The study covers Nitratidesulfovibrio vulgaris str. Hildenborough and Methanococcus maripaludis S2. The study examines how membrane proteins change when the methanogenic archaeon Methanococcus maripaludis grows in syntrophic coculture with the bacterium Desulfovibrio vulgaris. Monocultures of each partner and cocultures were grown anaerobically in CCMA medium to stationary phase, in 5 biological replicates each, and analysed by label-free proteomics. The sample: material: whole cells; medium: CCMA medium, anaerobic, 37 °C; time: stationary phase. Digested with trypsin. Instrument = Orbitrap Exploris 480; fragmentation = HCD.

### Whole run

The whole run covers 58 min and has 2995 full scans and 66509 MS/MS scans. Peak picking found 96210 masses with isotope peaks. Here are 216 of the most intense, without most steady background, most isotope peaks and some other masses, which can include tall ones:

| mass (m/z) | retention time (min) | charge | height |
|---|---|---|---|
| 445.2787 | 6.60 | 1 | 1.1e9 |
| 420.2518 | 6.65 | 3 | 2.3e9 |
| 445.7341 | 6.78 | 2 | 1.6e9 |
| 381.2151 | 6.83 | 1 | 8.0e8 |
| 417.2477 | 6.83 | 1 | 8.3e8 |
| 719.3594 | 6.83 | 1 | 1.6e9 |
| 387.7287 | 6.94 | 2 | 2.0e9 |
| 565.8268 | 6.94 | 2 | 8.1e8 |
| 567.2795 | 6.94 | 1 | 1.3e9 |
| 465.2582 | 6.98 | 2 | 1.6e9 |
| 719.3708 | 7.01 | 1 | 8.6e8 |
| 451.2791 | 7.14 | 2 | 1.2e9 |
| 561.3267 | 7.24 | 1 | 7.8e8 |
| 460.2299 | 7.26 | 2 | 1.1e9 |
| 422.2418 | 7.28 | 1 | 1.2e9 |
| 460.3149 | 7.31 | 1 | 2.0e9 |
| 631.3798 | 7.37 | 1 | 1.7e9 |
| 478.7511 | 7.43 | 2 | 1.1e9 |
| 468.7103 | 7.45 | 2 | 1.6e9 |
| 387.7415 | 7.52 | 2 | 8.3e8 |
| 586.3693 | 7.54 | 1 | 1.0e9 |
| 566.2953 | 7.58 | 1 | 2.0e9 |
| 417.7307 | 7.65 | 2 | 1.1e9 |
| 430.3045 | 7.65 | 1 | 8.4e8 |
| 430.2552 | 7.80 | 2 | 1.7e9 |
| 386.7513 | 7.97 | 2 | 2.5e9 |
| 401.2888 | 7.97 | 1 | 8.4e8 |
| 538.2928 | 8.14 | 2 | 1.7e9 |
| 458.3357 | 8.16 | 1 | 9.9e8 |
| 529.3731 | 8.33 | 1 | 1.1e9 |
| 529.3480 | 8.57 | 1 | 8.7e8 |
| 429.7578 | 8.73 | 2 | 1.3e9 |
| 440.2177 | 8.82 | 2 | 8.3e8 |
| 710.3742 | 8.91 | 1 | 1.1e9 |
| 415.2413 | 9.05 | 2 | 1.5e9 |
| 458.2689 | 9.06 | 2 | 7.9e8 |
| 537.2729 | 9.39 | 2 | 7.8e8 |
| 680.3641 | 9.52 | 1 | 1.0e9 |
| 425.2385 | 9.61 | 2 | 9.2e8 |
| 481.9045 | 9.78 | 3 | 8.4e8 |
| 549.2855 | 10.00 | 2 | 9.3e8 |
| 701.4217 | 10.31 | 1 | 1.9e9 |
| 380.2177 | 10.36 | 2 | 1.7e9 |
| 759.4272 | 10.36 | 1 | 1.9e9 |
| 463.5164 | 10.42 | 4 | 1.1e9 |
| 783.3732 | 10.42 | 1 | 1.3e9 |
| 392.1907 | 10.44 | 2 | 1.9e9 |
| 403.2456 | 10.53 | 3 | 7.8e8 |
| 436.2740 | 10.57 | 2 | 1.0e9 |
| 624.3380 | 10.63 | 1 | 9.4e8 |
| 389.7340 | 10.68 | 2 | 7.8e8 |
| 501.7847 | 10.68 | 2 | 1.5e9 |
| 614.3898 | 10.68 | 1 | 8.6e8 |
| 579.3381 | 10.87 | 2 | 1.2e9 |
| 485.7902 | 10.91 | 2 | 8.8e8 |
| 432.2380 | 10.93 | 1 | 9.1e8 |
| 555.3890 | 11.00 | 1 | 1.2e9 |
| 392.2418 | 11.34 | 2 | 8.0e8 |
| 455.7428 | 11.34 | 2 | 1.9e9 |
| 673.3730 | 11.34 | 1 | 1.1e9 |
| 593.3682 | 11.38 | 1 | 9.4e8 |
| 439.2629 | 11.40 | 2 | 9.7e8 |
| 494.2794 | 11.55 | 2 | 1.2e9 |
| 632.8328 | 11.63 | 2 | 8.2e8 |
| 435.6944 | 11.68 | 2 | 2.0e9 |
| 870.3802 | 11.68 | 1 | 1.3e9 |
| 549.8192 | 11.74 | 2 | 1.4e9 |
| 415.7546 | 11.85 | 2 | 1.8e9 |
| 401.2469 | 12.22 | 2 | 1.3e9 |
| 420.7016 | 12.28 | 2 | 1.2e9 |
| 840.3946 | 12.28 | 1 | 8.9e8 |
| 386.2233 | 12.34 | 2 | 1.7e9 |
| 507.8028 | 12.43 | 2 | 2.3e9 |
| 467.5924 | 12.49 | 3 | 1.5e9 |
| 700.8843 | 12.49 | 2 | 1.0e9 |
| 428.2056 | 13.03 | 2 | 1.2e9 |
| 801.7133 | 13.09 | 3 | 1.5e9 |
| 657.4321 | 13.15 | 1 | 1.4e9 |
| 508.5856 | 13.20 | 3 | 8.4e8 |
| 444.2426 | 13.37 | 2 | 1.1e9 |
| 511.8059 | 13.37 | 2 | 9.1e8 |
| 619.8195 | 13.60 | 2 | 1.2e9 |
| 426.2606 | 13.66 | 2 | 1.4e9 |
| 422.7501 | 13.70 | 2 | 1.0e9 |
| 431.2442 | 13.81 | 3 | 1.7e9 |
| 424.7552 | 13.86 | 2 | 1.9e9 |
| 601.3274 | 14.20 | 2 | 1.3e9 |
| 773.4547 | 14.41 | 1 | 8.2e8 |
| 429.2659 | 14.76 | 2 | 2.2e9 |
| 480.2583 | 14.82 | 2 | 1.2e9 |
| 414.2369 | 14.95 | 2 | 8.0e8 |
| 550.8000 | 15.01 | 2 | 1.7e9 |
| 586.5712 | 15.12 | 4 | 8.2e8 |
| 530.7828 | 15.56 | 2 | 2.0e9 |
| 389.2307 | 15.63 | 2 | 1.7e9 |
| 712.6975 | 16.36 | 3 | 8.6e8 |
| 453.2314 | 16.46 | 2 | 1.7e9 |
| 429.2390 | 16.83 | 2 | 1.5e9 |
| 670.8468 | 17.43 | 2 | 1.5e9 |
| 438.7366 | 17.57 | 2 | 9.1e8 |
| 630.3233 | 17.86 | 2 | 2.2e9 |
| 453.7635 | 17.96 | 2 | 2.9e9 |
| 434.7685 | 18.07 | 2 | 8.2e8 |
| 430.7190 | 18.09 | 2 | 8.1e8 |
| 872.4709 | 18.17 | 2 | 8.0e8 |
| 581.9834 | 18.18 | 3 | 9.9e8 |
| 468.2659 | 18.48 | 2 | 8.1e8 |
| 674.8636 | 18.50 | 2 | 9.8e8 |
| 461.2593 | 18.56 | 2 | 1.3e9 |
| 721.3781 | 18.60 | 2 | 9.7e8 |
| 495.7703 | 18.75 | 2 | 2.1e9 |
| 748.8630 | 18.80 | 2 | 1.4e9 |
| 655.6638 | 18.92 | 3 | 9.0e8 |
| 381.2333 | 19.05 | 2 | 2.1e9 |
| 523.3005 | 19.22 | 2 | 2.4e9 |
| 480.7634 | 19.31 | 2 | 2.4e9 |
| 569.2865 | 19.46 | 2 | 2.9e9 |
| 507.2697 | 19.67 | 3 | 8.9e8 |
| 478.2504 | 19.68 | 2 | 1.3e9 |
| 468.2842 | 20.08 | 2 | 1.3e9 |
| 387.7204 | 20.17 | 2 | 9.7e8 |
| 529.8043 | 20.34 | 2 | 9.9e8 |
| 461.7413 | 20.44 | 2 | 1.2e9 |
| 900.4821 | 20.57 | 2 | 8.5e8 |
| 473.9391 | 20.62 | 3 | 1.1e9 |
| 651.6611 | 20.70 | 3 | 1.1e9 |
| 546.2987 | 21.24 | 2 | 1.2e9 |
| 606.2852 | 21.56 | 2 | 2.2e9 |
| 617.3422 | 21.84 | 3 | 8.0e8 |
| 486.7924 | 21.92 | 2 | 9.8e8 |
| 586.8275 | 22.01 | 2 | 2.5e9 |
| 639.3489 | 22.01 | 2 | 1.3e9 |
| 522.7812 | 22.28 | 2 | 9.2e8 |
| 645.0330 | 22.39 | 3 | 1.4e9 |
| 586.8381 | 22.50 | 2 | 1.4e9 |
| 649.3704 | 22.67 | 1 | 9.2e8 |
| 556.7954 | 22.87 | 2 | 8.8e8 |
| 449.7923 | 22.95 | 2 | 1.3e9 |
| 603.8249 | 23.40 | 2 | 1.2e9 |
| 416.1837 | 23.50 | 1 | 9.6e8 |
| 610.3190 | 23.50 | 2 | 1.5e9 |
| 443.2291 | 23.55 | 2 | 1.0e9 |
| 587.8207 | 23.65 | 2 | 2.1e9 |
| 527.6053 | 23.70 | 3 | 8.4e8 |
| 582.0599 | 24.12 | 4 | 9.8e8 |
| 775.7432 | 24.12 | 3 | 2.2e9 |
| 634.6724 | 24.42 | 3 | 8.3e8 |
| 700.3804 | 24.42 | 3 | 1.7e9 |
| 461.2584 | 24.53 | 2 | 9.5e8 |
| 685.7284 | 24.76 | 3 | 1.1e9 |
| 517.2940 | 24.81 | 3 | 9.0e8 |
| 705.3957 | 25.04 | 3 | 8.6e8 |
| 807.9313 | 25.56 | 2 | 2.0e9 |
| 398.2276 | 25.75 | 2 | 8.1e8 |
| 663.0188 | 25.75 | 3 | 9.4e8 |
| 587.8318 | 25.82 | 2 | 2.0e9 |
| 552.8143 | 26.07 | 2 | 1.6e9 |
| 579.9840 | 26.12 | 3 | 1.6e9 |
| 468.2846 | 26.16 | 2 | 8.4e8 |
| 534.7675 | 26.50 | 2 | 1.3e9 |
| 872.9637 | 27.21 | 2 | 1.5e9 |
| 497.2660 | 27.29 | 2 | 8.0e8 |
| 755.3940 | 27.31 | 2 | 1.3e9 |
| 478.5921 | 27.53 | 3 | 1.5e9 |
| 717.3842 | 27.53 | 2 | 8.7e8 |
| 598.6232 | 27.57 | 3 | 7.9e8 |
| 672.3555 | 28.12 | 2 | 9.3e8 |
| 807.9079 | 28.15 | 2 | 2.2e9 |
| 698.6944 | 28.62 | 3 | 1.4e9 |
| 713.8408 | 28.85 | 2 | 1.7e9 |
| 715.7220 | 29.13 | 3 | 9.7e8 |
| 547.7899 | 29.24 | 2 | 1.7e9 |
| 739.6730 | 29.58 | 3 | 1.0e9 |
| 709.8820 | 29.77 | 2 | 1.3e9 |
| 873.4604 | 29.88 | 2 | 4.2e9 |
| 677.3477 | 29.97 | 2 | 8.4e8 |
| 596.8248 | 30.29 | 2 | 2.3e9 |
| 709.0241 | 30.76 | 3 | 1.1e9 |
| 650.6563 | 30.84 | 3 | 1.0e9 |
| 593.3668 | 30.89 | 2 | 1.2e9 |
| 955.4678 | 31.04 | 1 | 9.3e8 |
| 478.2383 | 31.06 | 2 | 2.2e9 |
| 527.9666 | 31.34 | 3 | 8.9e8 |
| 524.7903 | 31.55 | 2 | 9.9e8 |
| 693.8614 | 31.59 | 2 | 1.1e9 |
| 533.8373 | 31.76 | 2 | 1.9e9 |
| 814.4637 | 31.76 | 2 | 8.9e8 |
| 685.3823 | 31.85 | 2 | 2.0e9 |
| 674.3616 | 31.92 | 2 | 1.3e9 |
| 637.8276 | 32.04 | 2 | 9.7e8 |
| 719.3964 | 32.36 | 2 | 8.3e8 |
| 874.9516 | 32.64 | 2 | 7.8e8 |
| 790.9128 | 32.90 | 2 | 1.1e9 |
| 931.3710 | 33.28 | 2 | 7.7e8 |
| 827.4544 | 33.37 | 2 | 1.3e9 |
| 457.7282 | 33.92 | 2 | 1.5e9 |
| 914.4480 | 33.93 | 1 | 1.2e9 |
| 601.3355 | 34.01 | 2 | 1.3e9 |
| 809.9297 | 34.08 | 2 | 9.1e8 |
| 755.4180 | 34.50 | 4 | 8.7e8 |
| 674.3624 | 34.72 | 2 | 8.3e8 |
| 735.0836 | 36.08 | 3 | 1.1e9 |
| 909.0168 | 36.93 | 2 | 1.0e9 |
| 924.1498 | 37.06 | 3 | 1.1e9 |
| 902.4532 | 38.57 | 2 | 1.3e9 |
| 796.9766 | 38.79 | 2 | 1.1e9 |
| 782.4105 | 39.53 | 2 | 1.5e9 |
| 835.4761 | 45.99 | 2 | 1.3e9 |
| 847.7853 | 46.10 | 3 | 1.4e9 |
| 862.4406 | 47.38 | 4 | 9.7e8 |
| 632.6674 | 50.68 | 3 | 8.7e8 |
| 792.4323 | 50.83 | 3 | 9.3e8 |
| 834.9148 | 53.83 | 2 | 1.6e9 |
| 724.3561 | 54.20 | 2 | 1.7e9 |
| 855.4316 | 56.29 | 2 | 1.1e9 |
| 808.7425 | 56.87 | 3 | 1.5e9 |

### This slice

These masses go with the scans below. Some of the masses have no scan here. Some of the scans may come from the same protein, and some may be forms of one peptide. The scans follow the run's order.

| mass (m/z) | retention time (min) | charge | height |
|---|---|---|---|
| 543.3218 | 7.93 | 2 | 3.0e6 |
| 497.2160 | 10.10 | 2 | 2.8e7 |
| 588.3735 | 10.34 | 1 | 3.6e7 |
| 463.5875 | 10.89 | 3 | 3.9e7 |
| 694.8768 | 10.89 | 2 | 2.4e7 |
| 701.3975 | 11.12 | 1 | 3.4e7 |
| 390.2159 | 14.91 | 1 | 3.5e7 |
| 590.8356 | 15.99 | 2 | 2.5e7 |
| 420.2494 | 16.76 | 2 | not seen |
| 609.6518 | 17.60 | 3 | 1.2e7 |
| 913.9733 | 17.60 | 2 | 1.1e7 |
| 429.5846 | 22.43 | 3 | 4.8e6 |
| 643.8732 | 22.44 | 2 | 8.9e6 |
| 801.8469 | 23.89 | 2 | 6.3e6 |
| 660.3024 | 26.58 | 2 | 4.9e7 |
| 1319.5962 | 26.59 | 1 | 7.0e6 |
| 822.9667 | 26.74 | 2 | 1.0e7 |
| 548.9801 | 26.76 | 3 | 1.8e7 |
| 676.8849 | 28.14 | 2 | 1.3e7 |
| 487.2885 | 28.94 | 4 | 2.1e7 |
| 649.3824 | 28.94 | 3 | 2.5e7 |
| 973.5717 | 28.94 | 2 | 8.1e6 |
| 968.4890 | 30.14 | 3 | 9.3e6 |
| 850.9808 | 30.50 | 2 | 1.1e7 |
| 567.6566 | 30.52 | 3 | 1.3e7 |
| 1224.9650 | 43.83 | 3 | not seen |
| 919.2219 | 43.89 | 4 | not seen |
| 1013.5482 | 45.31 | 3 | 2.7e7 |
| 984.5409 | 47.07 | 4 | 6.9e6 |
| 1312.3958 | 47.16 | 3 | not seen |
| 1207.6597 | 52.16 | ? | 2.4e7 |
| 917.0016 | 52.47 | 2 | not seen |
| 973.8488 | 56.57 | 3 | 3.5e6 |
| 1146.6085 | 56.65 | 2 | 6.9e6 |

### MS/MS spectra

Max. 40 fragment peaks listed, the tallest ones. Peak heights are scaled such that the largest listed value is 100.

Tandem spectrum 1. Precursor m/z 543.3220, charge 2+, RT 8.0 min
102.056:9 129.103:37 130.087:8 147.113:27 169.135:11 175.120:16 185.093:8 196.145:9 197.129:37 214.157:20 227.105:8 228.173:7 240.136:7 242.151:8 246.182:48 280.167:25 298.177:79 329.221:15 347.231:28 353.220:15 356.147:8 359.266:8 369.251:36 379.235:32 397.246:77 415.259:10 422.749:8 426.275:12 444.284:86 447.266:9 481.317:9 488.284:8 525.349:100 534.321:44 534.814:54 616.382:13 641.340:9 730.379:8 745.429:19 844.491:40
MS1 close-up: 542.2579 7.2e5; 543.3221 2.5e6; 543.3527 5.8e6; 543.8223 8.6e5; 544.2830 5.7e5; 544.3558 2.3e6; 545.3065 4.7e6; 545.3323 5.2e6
Explained peaks:
534.321 → prec-H2O++
844.491 → y7
129.103 → y1-H2O
147.113 → y1
214.157 → a2
745.429 → y6
616.382 → y5
102.056 → imm(E)
488.284 → y4
130.087 → y1-NH3
242.151 → b2
422.749 → y7++
Match: QIVEKNNIK
Match confidence: 0.99

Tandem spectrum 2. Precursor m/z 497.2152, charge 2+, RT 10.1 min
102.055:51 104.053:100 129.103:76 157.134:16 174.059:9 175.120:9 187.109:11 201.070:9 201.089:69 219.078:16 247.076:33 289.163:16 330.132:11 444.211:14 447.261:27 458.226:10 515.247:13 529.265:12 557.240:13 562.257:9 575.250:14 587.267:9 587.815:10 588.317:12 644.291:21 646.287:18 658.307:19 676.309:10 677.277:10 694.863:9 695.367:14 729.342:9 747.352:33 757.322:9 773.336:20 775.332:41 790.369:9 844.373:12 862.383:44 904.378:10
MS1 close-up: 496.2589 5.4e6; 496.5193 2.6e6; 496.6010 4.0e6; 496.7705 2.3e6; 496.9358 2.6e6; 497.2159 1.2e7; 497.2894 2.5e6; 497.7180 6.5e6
Explained peaks:
104.053 → imm(M)
201.089 → y2-H2O
102.055 → imm(E)
862.383 → y8
775.332 → b7
747.352 → y7
247.076 → b2
658.307 → y6-H2O
646.287 → b6
219.078 → a2
444.211 → internal DAKE
575.250 → b5
557.240 → b5-H2O
844.373 → y8-H2O
330.132 → y3-H2O
676.309 → y6
458.226 → internal KEAE
904.378 → b8
729.342 → y7-H2O
757.322 → b7-H2O
Match: MDAKEAEEA
Match confidence: 0.99

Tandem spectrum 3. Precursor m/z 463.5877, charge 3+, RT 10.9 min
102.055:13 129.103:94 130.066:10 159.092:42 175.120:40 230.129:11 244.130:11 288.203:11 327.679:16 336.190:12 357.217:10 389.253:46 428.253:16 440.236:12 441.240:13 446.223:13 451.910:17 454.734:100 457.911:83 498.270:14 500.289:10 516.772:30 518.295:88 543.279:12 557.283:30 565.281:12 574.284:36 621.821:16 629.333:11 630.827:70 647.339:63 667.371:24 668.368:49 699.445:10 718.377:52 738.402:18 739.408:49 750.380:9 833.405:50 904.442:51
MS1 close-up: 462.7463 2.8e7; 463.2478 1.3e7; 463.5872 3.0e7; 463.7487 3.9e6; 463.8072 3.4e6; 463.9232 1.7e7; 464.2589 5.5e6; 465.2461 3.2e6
Explained peaks:
518.295 → y4
457.911 → prec-NH3+++
630.827 → y11++
647.339 → y5
718.377 → y6
904.442 → y8
833.405 → y7
389.253 → y3
175.120 → y1
574.284 → y10++
516.772 → y9++
621.821 → y11-H2O++
327.679 → b6-NH3++
428.253 → internal LDKA
102.055 → imm(E)
336.190 → b6++
565.281 → y10-H2O++
288.203 → y2
244.130 → internal DK
629.333 → y5-H2O
500.289 → y4-H2O
357.217 → b3
Match: KLDKADAEETLR
Match confidence: 0.99

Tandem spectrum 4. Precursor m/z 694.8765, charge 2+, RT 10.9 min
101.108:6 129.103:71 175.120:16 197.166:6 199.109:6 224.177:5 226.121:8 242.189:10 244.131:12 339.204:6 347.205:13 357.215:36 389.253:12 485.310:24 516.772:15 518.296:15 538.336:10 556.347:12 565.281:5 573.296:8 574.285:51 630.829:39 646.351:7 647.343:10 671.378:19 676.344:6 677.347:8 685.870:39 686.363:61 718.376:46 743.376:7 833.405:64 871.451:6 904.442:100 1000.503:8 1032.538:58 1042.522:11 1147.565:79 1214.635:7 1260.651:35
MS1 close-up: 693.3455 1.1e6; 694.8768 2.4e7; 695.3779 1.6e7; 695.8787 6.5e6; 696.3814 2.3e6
The same neutral mass as scan 3, at another charge and at about the same time. Recurring here: that scan's y4, y5, y6, y7, y8, y9++, y10++ and y11++.
Explained peaks:
904.442 → y8
1147.565 → y10
833.405 → y7
686.363 → prec-NH3++
1032.538 → y9
574.285 → y10++
718.376 → y6
685.870 → prec-H2O++
630.829 → y11++
357.215 → b3
1260.651 → y11
485.310 → b4
671.378 → b6
175.120 → y1
516.772 → y9++
518.296 → y4
556.347 → b5
244.131 → internal DK
389.253 → y3
538.336 → b5-H2O
647.343 → y5
242.189 → b2
1000.503 → b9
1214.635 → b11
871.451 → b8
339.204 → b3-H2O
101.108 → a1
224.177 → b2-H2O
565.281 → y10-H2O++
Match: KLDKADAEETLR
Match confidence: 0.99

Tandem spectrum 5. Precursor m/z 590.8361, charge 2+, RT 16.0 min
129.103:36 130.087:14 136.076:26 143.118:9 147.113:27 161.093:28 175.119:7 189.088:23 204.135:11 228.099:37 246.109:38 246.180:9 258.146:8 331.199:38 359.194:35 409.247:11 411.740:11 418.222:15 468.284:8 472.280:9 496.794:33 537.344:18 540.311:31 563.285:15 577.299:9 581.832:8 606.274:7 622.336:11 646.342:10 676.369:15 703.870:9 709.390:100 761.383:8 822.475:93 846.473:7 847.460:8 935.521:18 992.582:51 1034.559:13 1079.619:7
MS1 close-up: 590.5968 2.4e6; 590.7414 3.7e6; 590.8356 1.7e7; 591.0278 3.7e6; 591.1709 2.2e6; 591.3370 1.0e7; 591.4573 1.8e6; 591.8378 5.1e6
Explained peaks:
709.390 → y6
822.475 → y7
992.582 → y9
246.109 → b3
331.199 → a4
228.099 → b3-H2O
129.103 → y1-H2O
359.194 → b4
496.794 → y9++
540.311 → y10++
161.093 → a2
147.113 → y1
136.076 → imm(Y)
189.088 → b2
537.344 → y4
130.087 → y1-NH3
1034.559 → b10
409.247 → y3
411.740 → y7++
246.180 → y2
472.280 → b5
581.832 → prec-H2O++
258.146 → internal SGL
468.284 → y8++
1079.619 → y10
Match: TSGLIGDKYVK
Match confidence: 0.99

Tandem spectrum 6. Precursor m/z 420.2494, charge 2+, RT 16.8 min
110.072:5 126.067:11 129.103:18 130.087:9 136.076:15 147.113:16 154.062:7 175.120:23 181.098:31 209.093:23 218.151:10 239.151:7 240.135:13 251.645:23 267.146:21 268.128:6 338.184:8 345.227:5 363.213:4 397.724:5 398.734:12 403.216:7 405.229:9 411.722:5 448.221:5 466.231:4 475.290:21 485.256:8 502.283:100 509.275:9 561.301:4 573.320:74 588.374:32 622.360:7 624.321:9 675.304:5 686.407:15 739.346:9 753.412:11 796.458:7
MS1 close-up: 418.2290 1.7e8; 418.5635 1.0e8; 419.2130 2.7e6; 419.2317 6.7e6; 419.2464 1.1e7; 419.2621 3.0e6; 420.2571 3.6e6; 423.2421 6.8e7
Explained peaks: none
Match: unassigned

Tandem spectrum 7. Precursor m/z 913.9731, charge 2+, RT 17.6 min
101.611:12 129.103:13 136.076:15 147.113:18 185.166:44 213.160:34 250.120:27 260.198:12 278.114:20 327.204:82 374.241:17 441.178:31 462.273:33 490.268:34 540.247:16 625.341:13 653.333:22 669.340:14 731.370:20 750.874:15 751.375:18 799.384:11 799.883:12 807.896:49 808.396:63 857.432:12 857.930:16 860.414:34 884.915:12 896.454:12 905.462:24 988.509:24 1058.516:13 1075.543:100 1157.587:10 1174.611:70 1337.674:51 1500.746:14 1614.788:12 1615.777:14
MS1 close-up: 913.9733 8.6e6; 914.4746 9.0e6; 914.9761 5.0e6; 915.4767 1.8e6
Explained peaks:
1075.543 → y9
327.204 → b3
1174.611 → y10
808.396 → y13++ isotope
1337.674 → y11
807.896 → y13++
185.166 → a2
860.414 → y7
490.268 → b4
213.160 → b2
462.273 → a4
441.178 → internal NYY
250.120 → internal NY-CO
905.462 → prec-NH3++
988.509 → y8
653.333 → b5
731.370 → y6
278.114 → internal NY
751.375 → y12++ isotope
147.113 → y1
374.241 → y3
857.930 → y14++ isotope
540.247 → internal VNYY
750.874 → y12++
136.076 → imm(Y)
669.340 → y11++
1500.746 → y12
625.341 → a5
129.103 → y1-H2O
1058.516 → y9-NH3
799.883 → y13-NH3++ isotope
857.432 → y14++
260.198 → y2
1614.788 → y13
799.384 → y13-NH3++
1157.587 → y10-NH3
Match: LVNYYVSKENNENLK
Match confidence: 0.99

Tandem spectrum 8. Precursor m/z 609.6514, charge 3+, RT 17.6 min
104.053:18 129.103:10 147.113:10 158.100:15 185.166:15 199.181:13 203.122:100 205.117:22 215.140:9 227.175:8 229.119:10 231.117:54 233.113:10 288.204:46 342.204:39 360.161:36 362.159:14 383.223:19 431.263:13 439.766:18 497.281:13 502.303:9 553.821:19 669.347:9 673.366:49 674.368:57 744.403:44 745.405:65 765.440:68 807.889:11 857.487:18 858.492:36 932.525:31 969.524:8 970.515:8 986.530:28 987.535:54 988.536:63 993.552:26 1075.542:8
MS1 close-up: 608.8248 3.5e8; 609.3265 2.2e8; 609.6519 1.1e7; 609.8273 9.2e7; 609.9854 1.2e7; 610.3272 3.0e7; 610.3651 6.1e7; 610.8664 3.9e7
Same neutral mass as scan 7, in a different charge state and at about the same time. Shared peaks include that scan's y1, y9, y11++ and y13++.
Explained peaks:
185.166 → a2
807.889 → y13++
129.103 → y1-H2O
147.113 → y1
669.347 → y11++
1075.542 → y9
Match: LVNYYVSKENNENLK
Match confidence: 0.90
Apparently also in the isolation window: MVELAGNAGQVK/2 at m/z 608.82, with b2 231.117, b3 360.161, y4 431.263, y7 673.366, y8 744.403, y9 857.487, y10 986.530

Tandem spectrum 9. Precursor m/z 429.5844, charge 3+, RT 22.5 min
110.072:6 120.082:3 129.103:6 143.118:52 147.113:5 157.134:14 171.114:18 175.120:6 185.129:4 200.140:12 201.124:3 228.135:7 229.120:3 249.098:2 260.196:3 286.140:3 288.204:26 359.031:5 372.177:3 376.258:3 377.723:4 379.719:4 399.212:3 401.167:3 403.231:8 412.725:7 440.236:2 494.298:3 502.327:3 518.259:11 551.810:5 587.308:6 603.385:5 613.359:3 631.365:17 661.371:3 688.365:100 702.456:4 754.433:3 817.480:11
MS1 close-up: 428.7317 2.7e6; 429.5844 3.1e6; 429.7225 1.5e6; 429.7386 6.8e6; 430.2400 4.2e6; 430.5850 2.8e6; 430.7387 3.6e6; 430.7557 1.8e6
Explained peaks:
157.134 → a2
817.480 → y7
129.103 → y1-H2O
147.113 → y1
551.810 → y10++
603.385 → y5
702.456 → y6
185.129 → b2
494.298 → y9++
376.258 → y3
Match: ALDGLDVNITKK
Match confidence: 0.90
Apparently also in the isolation window: AVGLDDLR/2 at m/z 429.74, with b2 171.114, y1 175.120, b3 228.135, y2 288.204, y3 403.231, y4 518.259, y6 688.365

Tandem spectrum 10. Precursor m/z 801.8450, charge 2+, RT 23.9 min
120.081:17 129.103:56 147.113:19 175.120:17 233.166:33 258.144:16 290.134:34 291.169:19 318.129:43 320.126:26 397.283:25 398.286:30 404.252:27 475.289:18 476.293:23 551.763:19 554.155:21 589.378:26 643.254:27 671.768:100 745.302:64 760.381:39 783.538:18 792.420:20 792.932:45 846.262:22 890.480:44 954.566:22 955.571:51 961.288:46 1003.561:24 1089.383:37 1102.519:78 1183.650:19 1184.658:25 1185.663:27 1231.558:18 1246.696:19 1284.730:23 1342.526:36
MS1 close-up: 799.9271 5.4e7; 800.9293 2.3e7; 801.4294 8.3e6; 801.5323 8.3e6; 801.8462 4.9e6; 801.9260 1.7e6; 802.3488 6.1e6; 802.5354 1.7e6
Explained peaks: none
Match: no confident match

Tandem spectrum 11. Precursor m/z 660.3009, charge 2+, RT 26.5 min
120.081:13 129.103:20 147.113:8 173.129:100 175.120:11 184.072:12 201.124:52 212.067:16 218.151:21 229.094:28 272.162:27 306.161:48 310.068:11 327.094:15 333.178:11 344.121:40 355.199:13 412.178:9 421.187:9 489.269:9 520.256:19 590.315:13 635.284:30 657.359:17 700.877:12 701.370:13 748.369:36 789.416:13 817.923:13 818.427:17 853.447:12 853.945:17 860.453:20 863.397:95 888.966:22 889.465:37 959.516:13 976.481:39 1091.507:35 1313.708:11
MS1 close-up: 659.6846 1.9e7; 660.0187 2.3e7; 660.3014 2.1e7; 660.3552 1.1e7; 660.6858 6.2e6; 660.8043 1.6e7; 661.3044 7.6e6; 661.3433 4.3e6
Explained peaks:
863.397 → y7
306.161 → y2
344.121 → b3
976.481 → y8
748.369 → y6
1091.507 → y9
635.284 → y5
229.094 → b2
520.256 → y4
212.067 → b2-NH3
327.094 → b3-NH3
175.120 → y1
421.187 → y3
Match: NNDIDLDVDMR
Match confidence: 0.99
Apparently also in the isolation window: SLAASFSPEKVAAQTGVDAK/3 at m/z 659.68, with y1 147.113, b2 201.124, y2 218.151, b3 272.162, y3 333.178, y5 489.269, y6 590.315, y8 789.416, y9 860.453, y10 959.516, y13 1313.708

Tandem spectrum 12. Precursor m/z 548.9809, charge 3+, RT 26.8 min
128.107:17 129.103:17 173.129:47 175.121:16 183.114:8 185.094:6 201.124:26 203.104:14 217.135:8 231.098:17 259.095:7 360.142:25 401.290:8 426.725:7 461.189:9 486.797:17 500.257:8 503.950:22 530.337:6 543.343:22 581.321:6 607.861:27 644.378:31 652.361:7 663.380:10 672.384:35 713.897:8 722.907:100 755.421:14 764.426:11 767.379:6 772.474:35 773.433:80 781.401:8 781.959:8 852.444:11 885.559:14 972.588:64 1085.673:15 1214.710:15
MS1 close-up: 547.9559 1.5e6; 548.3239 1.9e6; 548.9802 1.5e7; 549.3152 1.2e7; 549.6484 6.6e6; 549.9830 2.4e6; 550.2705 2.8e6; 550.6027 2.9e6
Explained peaks:
722.907 → y12++
773.433 → y13++
972.588 → y8
173.129 → a2
772.474 → y6
672.384 → y11++
644.378 → y5
607.861 → y10++
201.124 → b2
360.142 → internal TEE
543.343 → y9++
231.098 → internal TE
486.797 → y8++
175.121 → y1
1085.673 → y9
1214.710 → y10
885.559 → y7
203.104 → internal TT
764.426 → y13-H2O++
663.380 → y11-H2O++
461.189 → internal TTEE
401.290 → y3
183.114 → b2-H2O
713.897 → y12-H2O++
259.095 → internal EE
185.094 → internal TT-H2O
530.337 → y4
Match: VTTEEISLKNELIR
Match confidence: 0.99

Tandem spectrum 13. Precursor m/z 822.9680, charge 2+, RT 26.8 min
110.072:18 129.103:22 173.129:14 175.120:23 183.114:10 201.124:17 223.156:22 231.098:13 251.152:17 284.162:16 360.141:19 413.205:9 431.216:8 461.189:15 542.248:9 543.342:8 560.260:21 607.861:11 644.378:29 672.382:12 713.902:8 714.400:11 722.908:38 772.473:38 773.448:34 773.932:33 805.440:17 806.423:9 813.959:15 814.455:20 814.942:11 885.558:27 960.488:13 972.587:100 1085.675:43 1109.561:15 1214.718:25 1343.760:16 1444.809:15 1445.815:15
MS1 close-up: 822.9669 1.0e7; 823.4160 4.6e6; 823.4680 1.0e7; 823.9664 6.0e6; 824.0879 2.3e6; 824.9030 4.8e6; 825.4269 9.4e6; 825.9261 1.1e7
Same neutral mass as scan 12, at another charge and at about the same time. Recurring here: scan 12's y7, y8, y9, y9++, y10, y10++, y11++ and y12++.
Explained peaks:
972.587 → y8
1085.675 → y9
722.908 → y12++
772.473 → y6
644.378 → y5
885.558 → y7
1214.718 → y10
175.120 → y1
560.260 → b5
814.455 → prec-NH3++
360.141 → internal TEE
201.124 → b2
284.162 → b3-H2O
1343.760 → y11
813.959 → prec-H2O++
1445.815 → y12 isotope
1444.809 → y12
461.189 → internal TTEE
173.129 → a2
231.098 → internal TE
672.382 → y11++
607.861 → y10++
714.400 → y12-NH3++
183.114 → b2-H2O
542.248 → b5-H2O
413.205 → b4-H2O
543.342 → y9++
713.902 → y12-H2O++
431.216 → b4
Match: VTTEEISLKNELIR
Match confidence: 0.99

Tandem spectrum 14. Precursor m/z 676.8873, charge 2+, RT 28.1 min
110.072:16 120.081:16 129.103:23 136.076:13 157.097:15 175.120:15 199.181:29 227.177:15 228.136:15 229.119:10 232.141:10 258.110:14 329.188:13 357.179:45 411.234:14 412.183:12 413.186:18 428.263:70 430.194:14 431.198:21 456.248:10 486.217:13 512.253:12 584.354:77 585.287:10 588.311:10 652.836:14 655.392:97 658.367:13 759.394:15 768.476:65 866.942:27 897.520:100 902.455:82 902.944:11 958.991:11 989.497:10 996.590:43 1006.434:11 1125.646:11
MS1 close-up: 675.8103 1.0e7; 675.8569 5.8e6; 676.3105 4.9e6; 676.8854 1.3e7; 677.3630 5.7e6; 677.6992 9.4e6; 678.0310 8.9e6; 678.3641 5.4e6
Explained peaks:
897.520 → y9
655.392 → y7
584.354 → y6
428.263 → y4
768.476 → y8
357.179 → b4
996.590 → y10
129.103 → a2
228.136 → b3
157.097 → b2
175.120 → y1
258.110 → internal GAE
411.234 → y4-NH3
232.141 → y2
456.248 → b5
229.119 → internal EV
585.287 → b6
Match: VGAEVEIAGVPVGR
Match confidence: 0.99

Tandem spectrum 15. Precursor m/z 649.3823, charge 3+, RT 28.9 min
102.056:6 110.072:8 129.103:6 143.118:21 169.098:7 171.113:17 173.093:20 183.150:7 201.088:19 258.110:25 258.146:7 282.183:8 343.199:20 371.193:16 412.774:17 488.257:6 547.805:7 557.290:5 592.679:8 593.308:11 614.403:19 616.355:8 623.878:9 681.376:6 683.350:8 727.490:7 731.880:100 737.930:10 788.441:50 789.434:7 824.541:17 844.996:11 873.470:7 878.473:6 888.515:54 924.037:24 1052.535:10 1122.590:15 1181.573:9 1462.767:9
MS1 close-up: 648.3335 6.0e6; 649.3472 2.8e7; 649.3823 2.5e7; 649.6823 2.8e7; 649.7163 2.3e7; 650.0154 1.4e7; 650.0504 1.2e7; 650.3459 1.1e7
Explained peaks:
888.515 → y16++
924.037 → y17++
143.118 → a2
614.403 → y6
171.113 → b2
824.541 → y8
412.774 → y8++
1122.590 → b10
844.996 → y15++
737.930 → y13++
623.878 → y11++
616.355 → y17+++
592.679 → y16+++
282.183 → internal PLA
110.072 → imm(H)
727.490 → y7
258.146 → b3
102.056 → imm(E)
Match: VASITLDREHPLAVVGLR
Match confidence: 0.99

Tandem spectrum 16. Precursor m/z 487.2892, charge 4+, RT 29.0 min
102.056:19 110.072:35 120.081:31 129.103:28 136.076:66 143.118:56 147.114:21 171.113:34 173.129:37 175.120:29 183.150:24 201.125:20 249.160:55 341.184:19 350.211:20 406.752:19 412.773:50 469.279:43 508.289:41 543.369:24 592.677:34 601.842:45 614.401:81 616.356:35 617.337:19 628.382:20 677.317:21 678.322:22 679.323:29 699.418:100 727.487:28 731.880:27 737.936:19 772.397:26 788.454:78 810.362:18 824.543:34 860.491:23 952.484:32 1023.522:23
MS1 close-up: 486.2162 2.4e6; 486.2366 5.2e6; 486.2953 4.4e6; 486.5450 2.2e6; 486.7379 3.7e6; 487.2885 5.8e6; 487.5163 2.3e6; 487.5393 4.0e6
The same neutral mass as scan 15, in a different charge state and at about the same time. Shared peaks include scan 15's b2, y6, y7, y8, y8++, y13++, y16+++ and y17+++.
Explained peaks:
614.401 → y6
788.454 → y14++
143.118 → a2
412.773 → y8++
110.072 → imm(H)
616.356 → y17+++
824.543 → y8
592.677 → y16+++
171.113 → b2
175.120 → y1
727.487 → y7
543.369 → y5
737.936 → y13++
102.056 → imm(E)
Match: VASITLDREHPLAVVGLR
Match confidence: 0.99

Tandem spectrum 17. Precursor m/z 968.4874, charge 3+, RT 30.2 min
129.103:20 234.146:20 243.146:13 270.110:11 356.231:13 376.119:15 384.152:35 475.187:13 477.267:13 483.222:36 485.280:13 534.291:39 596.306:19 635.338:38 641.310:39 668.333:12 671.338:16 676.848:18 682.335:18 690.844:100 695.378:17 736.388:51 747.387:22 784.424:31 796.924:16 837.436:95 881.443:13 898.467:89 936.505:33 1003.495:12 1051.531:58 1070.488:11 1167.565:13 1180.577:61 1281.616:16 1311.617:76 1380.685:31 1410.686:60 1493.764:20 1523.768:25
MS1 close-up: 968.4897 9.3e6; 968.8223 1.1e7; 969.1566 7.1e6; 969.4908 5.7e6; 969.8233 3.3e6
Explained peaks:
690.844 → b13++
837.436 → y9
898.467 → b8
1311.617 → y13
1180.577 → y12
1410.686 → y14
1051.531 → y11
736.388 → y8
534.291 → y6
641.310 → b12++
635.338 → y7
483.222 → internal PGDNV
384.152 → internal NPGD
936.505 → y10
784.424 → b7
1380.685 → b13
1523.768 → y15
747.387 → b14++
234.146 → y2
1493.764 → b14
129.103 → y1-H2O
596.306 → internal PGDNVI
682.335 → b13-NH3++
796.924 → b15++
671.338 → b6
1281.616 → b12
376.119 → internal MED
477.267 → y5
881.443 → b8-NH3
243.146 → b2
475.187 → internal VMED
356.231 → b3
1167.565 → b11
1003.495 → y20++
270.110 → internal PGD
Match: NKIEGELNPGDNVIVMEDVTTTGGSVSK
Match confidence: 0.99

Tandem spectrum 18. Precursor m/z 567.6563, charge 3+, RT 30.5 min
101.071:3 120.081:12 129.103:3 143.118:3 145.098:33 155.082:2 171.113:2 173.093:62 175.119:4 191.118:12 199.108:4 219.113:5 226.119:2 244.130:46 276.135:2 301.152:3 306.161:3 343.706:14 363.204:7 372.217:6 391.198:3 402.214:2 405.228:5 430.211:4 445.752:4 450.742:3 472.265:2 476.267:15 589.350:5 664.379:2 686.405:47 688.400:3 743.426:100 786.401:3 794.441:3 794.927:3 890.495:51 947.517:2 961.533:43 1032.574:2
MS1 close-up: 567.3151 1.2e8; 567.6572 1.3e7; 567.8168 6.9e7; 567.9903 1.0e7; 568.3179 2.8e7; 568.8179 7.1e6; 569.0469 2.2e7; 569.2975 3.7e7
Explained peaks:
794.441 → y15++
129.103 → y1-H2O
664.379 → y13-NH3++
947.517 → y9
Match: INEGVKLTDDVIASVK
Match confidence: 0.60
Apparently also in the isolation window: TAAFGPIAVMR/2 at m/z 567.31, with b2 173.093, y1 175.119, b3 244.130, y2 306.161, b4 391.198, y3 405.228, y4 476.267, y5 589.350, y6 686.405, y7 743.426, y8 890.495, y9 961.533

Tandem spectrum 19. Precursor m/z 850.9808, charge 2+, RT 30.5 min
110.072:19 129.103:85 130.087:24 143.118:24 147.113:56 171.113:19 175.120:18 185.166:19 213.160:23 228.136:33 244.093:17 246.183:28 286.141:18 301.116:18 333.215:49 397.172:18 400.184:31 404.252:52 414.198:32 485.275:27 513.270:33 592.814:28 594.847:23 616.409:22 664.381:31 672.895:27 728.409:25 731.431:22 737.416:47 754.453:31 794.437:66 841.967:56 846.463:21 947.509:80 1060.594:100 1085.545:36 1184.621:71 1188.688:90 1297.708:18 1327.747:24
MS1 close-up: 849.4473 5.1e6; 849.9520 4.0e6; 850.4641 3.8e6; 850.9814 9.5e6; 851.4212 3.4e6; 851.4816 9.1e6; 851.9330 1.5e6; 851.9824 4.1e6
Explained peaks:
1060.594 → y10
1188.688 → y11
129.103 → y1-H2O
947.509 → y9
1184.621 → b11
794.437 → y15++
841.967 → prec-H2O++
147.113 → y1
404.252 → y4
333.215 → y3
737.416 → y14++
1085.545 → b10
228.136 → b2
513.270 → b5
414.198 → b4
400.184 → internal NEGV
754.453 → b7
664.381 → y13-NH3++
246.183 → y2
592.814 → b11++
485.275 → a5
672.895 → y13++
728.409 → y14-H2O++
1327.747 → y13-NH3
130.087 → y1-NH3
213.160 → internal VI
594.847 → y11++
616.409 → y6
731.431 → y7
846.463 → y8
185.166 → internal VI-CO
1297.708 → b12
301.116 → internal NEG
397.172 → b4-NH3
286.141 → internal EGV
244.093 → internal NE
Match: INEGVKLTDDVIASVK
Match confidence: 0.99

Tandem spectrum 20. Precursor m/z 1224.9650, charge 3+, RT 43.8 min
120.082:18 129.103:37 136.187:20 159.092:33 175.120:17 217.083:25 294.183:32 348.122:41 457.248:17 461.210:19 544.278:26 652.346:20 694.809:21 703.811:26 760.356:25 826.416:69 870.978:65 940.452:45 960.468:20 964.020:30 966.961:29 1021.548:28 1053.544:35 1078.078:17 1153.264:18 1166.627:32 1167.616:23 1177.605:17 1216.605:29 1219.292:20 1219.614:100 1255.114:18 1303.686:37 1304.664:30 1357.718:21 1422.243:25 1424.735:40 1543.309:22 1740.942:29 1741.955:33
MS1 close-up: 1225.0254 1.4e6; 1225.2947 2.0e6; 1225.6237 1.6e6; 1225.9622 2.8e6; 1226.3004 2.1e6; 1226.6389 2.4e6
Explained peaks:
826.416 → y7
870.978 → y15++
940.452 → y8
348.122 → b3
1303.686 → y11
129.103 → y1-H2O
1053.544 → y9
1741.955 → y15 isotope
159.092 → imm(W)
294.183 → y2
1166.627 → y10
964.020 → y16++
966.961 → b16++
1740.942 → y15
544.278 → y4
703.811 → b12++
760.356 → b13++
217.083 → b2
694.809 → b12-H2O++
652.346 → y11++
1219.292 → prec-NH3+++
461.210 → b4
120.082 → imm(F)
457.248 → y3
Match: SEMLQNKETESELLNWPVQLHLLNPNASYFK
Match confidence: 0.65
Alternative assignments: SEMLQNKETESELLNWPVQLHILNPNASYFK (prob. 0.30)
The I/L forms fit the peaks equally well.

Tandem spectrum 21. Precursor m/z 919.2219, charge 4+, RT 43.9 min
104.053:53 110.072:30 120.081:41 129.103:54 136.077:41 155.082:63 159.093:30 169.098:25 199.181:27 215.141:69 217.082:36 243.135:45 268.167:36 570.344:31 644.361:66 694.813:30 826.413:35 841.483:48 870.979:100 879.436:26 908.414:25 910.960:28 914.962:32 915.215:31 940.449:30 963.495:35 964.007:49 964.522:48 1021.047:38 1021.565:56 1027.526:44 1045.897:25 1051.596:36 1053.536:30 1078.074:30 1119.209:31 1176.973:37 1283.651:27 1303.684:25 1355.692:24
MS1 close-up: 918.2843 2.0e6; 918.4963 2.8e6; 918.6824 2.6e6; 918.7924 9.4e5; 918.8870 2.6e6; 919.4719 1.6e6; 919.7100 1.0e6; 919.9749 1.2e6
Explained peaks:
870.979 → y15++
129.103 → y1-H2O
104.053 → imm(M)
964.007 → y16++
120.081 → imm(F)
136.077 → imm(Y)
1021.047 → y17++
217.082 → b2
826.413 → y7
159.093 → imm(W)
694.813 → b12-H2O++
940.449 → y8
110.072 → imm(H)
1053.536 → y9
1303.684 → y11
Match: SEMLQNKETESELLNWPVQLHLLNPNASYFK as its M+1 isotope
Match confidence: 0.40
Alternative assignments: SEMLQNKETESELLNWPVQLHILNPNASYFK as its M+1 isotope (prob. 0.40); SEMLQNKETESELLN[Deamidated]WPVQLHLLNPNASYFK (prob. 0.10)

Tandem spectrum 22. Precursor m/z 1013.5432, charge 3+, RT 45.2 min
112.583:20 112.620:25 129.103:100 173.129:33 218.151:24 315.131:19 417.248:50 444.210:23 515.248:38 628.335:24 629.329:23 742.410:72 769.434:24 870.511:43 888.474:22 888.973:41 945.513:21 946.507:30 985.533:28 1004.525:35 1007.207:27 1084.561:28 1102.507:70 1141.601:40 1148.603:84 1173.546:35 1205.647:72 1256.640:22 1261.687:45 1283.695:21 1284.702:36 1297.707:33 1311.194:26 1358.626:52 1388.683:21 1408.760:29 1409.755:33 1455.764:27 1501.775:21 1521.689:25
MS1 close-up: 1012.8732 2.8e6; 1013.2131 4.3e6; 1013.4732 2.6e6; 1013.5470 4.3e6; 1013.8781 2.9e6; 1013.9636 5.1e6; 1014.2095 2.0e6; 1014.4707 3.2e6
Explained peaks: none
Match: no peptide assigned

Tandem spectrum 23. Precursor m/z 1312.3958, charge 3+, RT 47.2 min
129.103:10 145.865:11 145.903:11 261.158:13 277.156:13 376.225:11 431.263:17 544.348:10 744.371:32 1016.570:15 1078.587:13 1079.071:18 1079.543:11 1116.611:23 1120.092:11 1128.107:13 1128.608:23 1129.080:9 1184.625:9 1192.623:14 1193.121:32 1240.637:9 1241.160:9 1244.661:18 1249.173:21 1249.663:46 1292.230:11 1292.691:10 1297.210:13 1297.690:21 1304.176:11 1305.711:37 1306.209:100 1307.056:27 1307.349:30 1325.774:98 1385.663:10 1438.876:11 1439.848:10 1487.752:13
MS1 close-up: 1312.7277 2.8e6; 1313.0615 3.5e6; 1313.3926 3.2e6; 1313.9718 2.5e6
Explained peaks:
1306.209 → b23++ isotope
1325.774 → y12
1305.711 → b23++
1193.121 → b21++ isotope
1128.608 → b20++ isotope
1116.611 → b9
1249.173 → b22++
1244.661 → b11
431.263 → y4
1016.570 → y9
1192.623 → b21++
261.158 → y2
1297.210 → b23-NH3++
277.156 → b2
1128.107 → b20++
376.225 → b3
1438.876 → y13
544.348 → y5
129.103 → y1-H2O
1240.637 → b22-NH3++
Match: IYVIVDRQEGAKENLAQNNVELIPLVTIEELGLNK
Match confidence: 0.90

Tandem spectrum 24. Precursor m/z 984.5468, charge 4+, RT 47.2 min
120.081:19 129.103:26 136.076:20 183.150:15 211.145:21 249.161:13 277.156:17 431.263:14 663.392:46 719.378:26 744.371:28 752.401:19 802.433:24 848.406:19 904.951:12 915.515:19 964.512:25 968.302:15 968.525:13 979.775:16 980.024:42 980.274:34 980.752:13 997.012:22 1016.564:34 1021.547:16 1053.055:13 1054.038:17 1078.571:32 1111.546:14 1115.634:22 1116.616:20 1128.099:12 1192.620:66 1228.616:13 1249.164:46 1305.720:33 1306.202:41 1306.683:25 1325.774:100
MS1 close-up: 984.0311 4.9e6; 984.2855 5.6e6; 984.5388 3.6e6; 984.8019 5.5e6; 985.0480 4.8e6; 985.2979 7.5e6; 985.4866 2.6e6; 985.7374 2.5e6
Same neutral mass as scan 23, at another charge and at about the same time. The peaks in common include scan 23's b2, b9, b20++, b21++, b22++, y4, y9 and y12.
Explained peaks:
1325.774 → y12
1192.620 → b21++
1249.164 → b22++
663.392 → y12++
1016.564 → y9
1078.571 → b19++
719.378 → b19+++
129.103 → y1-H2O
964.512 → b17++
802.433 → y7
1115.634 → y10
211.145 → internal IP
136.076 → imm(Y)
1116.616 → b9
752.401 → b20+++
915.515 → y8
277.156 → b2
1021.547 → b18++
183.150 → internal IP-CO
431.263 → y4
249.161 → a2
1128.099 → b20++
Match: IYVIVDRQEGAKENLAQNNVELIPLVTIEELGLNK
Match confidence: 0.90

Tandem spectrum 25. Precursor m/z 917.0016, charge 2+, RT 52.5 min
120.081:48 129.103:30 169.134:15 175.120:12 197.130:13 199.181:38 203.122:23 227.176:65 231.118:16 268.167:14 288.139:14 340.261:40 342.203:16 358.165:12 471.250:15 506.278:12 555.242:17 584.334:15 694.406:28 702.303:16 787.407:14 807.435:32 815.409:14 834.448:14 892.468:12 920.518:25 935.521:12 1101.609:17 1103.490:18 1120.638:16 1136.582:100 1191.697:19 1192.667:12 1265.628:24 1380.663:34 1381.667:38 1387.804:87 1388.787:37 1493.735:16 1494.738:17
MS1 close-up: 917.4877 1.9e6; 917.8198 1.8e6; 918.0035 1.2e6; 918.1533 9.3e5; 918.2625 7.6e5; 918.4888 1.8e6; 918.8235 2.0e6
Explained peaks:
1136.582 → y10
227.176 → b2
120.081 → imm(F)
340.261 → b3
1381.667 → y12 isotope
199.181 → a2
1380.663 → y12
1265.628 → y11
1494.738 → y13 isotope
1493.735 → y13
342.203 → internal LLD
471.250 → internal LLDE
787.407 → y7-H2O
506.278 → y4
175.120 → y1
358.165 → internal LDE
892.468 → y8
Match: ILLLDEPFSALDMISR
Match confidence: 0.99
Apparently also in the isolation window: MVGFNPDNIDFIPVASLLGDNVFKK/3 at m/z 917.49, with b2 231.118, b3 288.139, y7 807.435, y8 920.518, b10 1103.490, y10 1120.638, y13 1387.804

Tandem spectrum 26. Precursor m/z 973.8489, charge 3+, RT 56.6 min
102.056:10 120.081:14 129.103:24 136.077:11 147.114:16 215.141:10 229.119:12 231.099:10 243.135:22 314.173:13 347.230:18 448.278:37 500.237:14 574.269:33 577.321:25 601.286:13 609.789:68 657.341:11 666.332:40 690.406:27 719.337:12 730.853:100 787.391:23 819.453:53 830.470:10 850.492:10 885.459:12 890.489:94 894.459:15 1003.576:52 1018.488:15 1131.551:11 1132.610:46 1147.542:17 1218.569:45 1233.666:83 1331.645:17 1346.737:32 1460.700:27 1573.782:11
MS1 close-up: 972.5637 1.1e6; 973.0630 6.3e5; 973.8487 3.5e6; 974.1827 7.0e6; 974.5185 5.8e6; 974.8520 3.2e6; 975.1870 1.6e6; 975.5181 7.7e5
Explained peaks:
730.853 → b13++
890.489 → y8
1233.666 → y11
609.789 → b11++
819.453 → y7
1003.576 → y9
1132.610 → y10
1218.569 → b11
666.332 → b12++
448.278 → y4
574.269 → b10++
1346.737 → y12
690.406 → y6
1460.700 → b13
577.321 → y5
129.103 → y1-H2O
787.391 → b14++
243.135 → internal LE
347.230 → y3
1147.542 → b10
1331.645 → b12
147.114 → y1
894.459 → b16++
1018.488 → b9
120.081 → imm(F)
500.237 → b5
314.173 → internal EAL
885.459 → b16-H2O++
229.119 → b2
1573.782 → b14
215.141 → internal IT
102.056 → imm(E)
231.099 → internal TE
Match: LDEAAKNFEEALELITELAEIETSIK
Match confidence: 0.99

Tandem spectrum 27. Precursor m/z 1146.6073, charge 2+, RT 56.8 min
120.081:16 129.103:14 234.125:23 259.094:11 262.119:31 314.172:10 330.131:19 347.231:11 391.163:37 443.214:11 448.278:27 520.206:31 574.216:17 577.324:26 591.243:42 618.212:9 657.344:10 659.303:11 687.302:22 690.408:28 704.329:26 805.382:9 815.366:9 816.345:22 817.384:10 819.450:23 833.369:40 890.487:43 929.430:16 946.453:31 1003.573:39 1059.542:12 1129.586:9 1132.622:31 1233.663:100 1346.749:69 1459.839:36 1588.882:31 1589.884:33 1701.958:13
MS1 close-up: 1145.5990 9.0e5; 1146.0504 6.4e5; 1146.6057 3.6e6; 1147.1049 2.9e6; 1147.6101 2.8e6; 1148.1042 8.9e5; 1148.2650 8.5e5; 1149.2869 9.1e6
Relative to scan 26, the neutral mass is about 627.32 Da lighter. Shared peaks include that scan's y5, y6, y7, y8, y9, y10, y11 and y12. Moved by the same mass: scan 26's b9 to 391.163 (b3 here), b10 to 520.206 (b4 here), b11 to 591.243 (b5 here), b12 to 704.329 (b6 here), b13 to 833.369 (b7 here).
Explained peaks:
1233.663 → y11
1346.749 → y12
890.487 → y8
591.243 → b5
833.369 → b7
1003.573 → y9
391.163 → b3
1459.839 → y13
1589.884 → y14 isotope
1588.882 → y14
1132.622 → y10
262.119 → b2
520.206 → b4
946.453 → b8
690.408 → y6
448.278 → y4
577.324 → y5
704.329 → b6
234.125 → a2
819.450 → y7
687.302 → b6-NH3
816.345 → b7-NH3
330.131 → internal EEA
574.216 → b5-NH3
120.081 → imm(F)
929.430 → b8-NH3
129.103 → y1-H2O
1701.958 → y15
1059.542 → b9
347.231 → y3
259.094 → internal EE
443.214 → internal EEAL
314.172 → internal EAL
805.382 → a7
815.366 → b7-H2O
Match: NFEEALELITELAEIETSIK
Match confidence: 0.99

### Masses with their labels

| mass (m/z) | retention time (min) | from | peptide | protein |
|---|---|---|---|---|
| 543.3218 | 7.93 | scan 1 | QIVEKNNIK | Ferredoxin (Q6LZA8) |
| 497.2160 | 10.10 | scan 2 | MDAKEAEEA | atpD |
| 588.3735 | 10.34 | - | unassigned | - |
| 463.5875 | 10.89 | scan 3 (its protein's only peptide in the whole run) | KLDKADAEETLR | hypC (rests on one peptide) |
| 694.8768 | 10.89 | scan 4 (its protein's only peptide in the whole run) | KLDKADAEETLR | hypC (rests on one peptide) |
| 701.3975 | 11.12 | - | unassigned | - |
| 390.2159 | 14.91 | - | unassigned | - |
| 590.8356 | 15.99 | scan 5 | TSGLIGDKYVK | Mce/MlaD domain-containing protein (Q72CN9) |
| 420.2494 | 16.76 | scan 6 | unassigned | - |
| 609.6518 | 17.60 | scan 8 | LVNYYVSKENNENLK | pyrE |
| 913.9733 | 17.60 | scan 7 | LVNYYVSKENNENLK | pyrE |
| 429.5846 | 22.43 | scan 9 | ALDGLDVNITKK | Ferredoxin (Q6LZA8) |
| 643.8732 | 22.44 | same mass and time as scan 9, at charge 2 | ALDGLDVNITKK | Ferredoxin (Q6LZA8) |
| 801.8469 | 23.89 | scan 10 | unassigned | - |
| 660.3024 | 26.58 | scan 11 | NNDIDLDVDMR | atpD |
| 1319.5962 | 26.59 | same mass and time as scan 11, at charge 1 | NNDIDLDVDMR | atpD |
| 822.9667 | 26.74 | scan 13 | VTTEEISLKNELIR | pyrE |
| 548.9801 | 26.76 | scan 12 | VTTEEISLKNELIR | pyrE |
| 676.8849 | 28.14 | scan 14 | VGAEVEIAGVPVGR | Mce/MlaD domain-containing protein (Q72CN9) |
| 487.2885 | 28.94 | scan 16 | VASITLDREHPLAVVGLR | Mce/MlaD domain-containing protein (Q72CN9) |
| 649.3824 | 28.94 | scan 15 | VASITLDREHPLAVVGLR | Mce/MlaD domain-containing protein (Q72CN9) |
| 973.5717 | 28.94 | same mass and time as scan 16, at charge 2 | VASITLDREHPLAVVGLR | Mce/MlaD domain-containing protein (Q72CN9) |
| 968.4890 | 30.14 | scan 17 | NKIEGELNPGDNVIVMEDVTTTGGSVSK | pyrE |
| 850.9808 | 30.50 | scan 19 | INEGVKLTDDVIASVK | Mce/MlaD domain-containing protein (Q72CN9) |
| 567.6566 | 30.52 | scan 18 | INEGVKLTDDVIASVK (uncertain) | Mce/MlaD domain-containing protein (Q72CN9), if the peptide is right |
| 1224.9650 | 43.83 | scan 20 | SEMLQNKETESELLNWPVQLHLLNPNASYFK (I or L uncertain) | Ferredoxin (Q6LZA8) |
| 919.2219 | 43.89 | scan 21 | SEMLQNKETESELLNWPVQLHLLNPNASYFK as its M+1 isotope (I or L uncertain) | Ferredoxin (Q6LZA8) |
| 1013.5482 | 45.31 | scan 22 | unassigned | - |
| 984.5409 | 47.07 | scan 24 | IYVIVDRQEGAKENLAQNNVELIPLVTIEELGLNK | pyrE |
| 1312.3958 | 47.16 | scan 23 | IYVIVDRQEGAKENLAQNNVELIPLVTIEELGLNK | pyrE |
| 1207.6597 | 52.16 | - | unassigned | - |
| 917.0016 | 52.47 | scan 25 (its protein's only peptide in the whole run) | ILLLDEPFSALDMISR | modC (rests on one peptide) |
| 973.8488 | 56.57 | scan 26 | LDEAAKNFEEALELITELAEIETSIK | atpD |
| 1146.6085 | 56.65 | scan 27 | NFEEALELITELAEIETSIK | atpD |

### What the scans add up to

- Scans 1, 9, 20 and 21: 3 peptides of Ferredoxin (MMP0721, Q6LZA8, Methanococcus maripaludis). These scans cover residues 98-128, 175-183 and 205-216 of its 226 residues.
- Scans 2, 11, 26 and 27: 4 peptides of A-type ATP synthase subunit D (atpD, Q6LYE5, Methanococcus maripaludis). These scans cover residues 85-95, 128-153 and 206-214 of its 214 residues.
- Scans 5, 14, 15, 16 and 19: 4 peptides of Mce/MlaD domain-containing protein (DVU_1244, Q72CN9, Nitratidesulfovibrio vulgaris). These scans cover residues 53-111 of its 148 residues. Scan 18 may belong here too.
- Scans 7, 8, 12, 13, 17, 23 and 24: 4 peptides of Orotate phosphoribosyltransferase (pyrE, Q6LX60, Methanococcus maripaludis). These scans cover residues 2-15, 58-72, 109-136 and 151-185 of its 185 residues.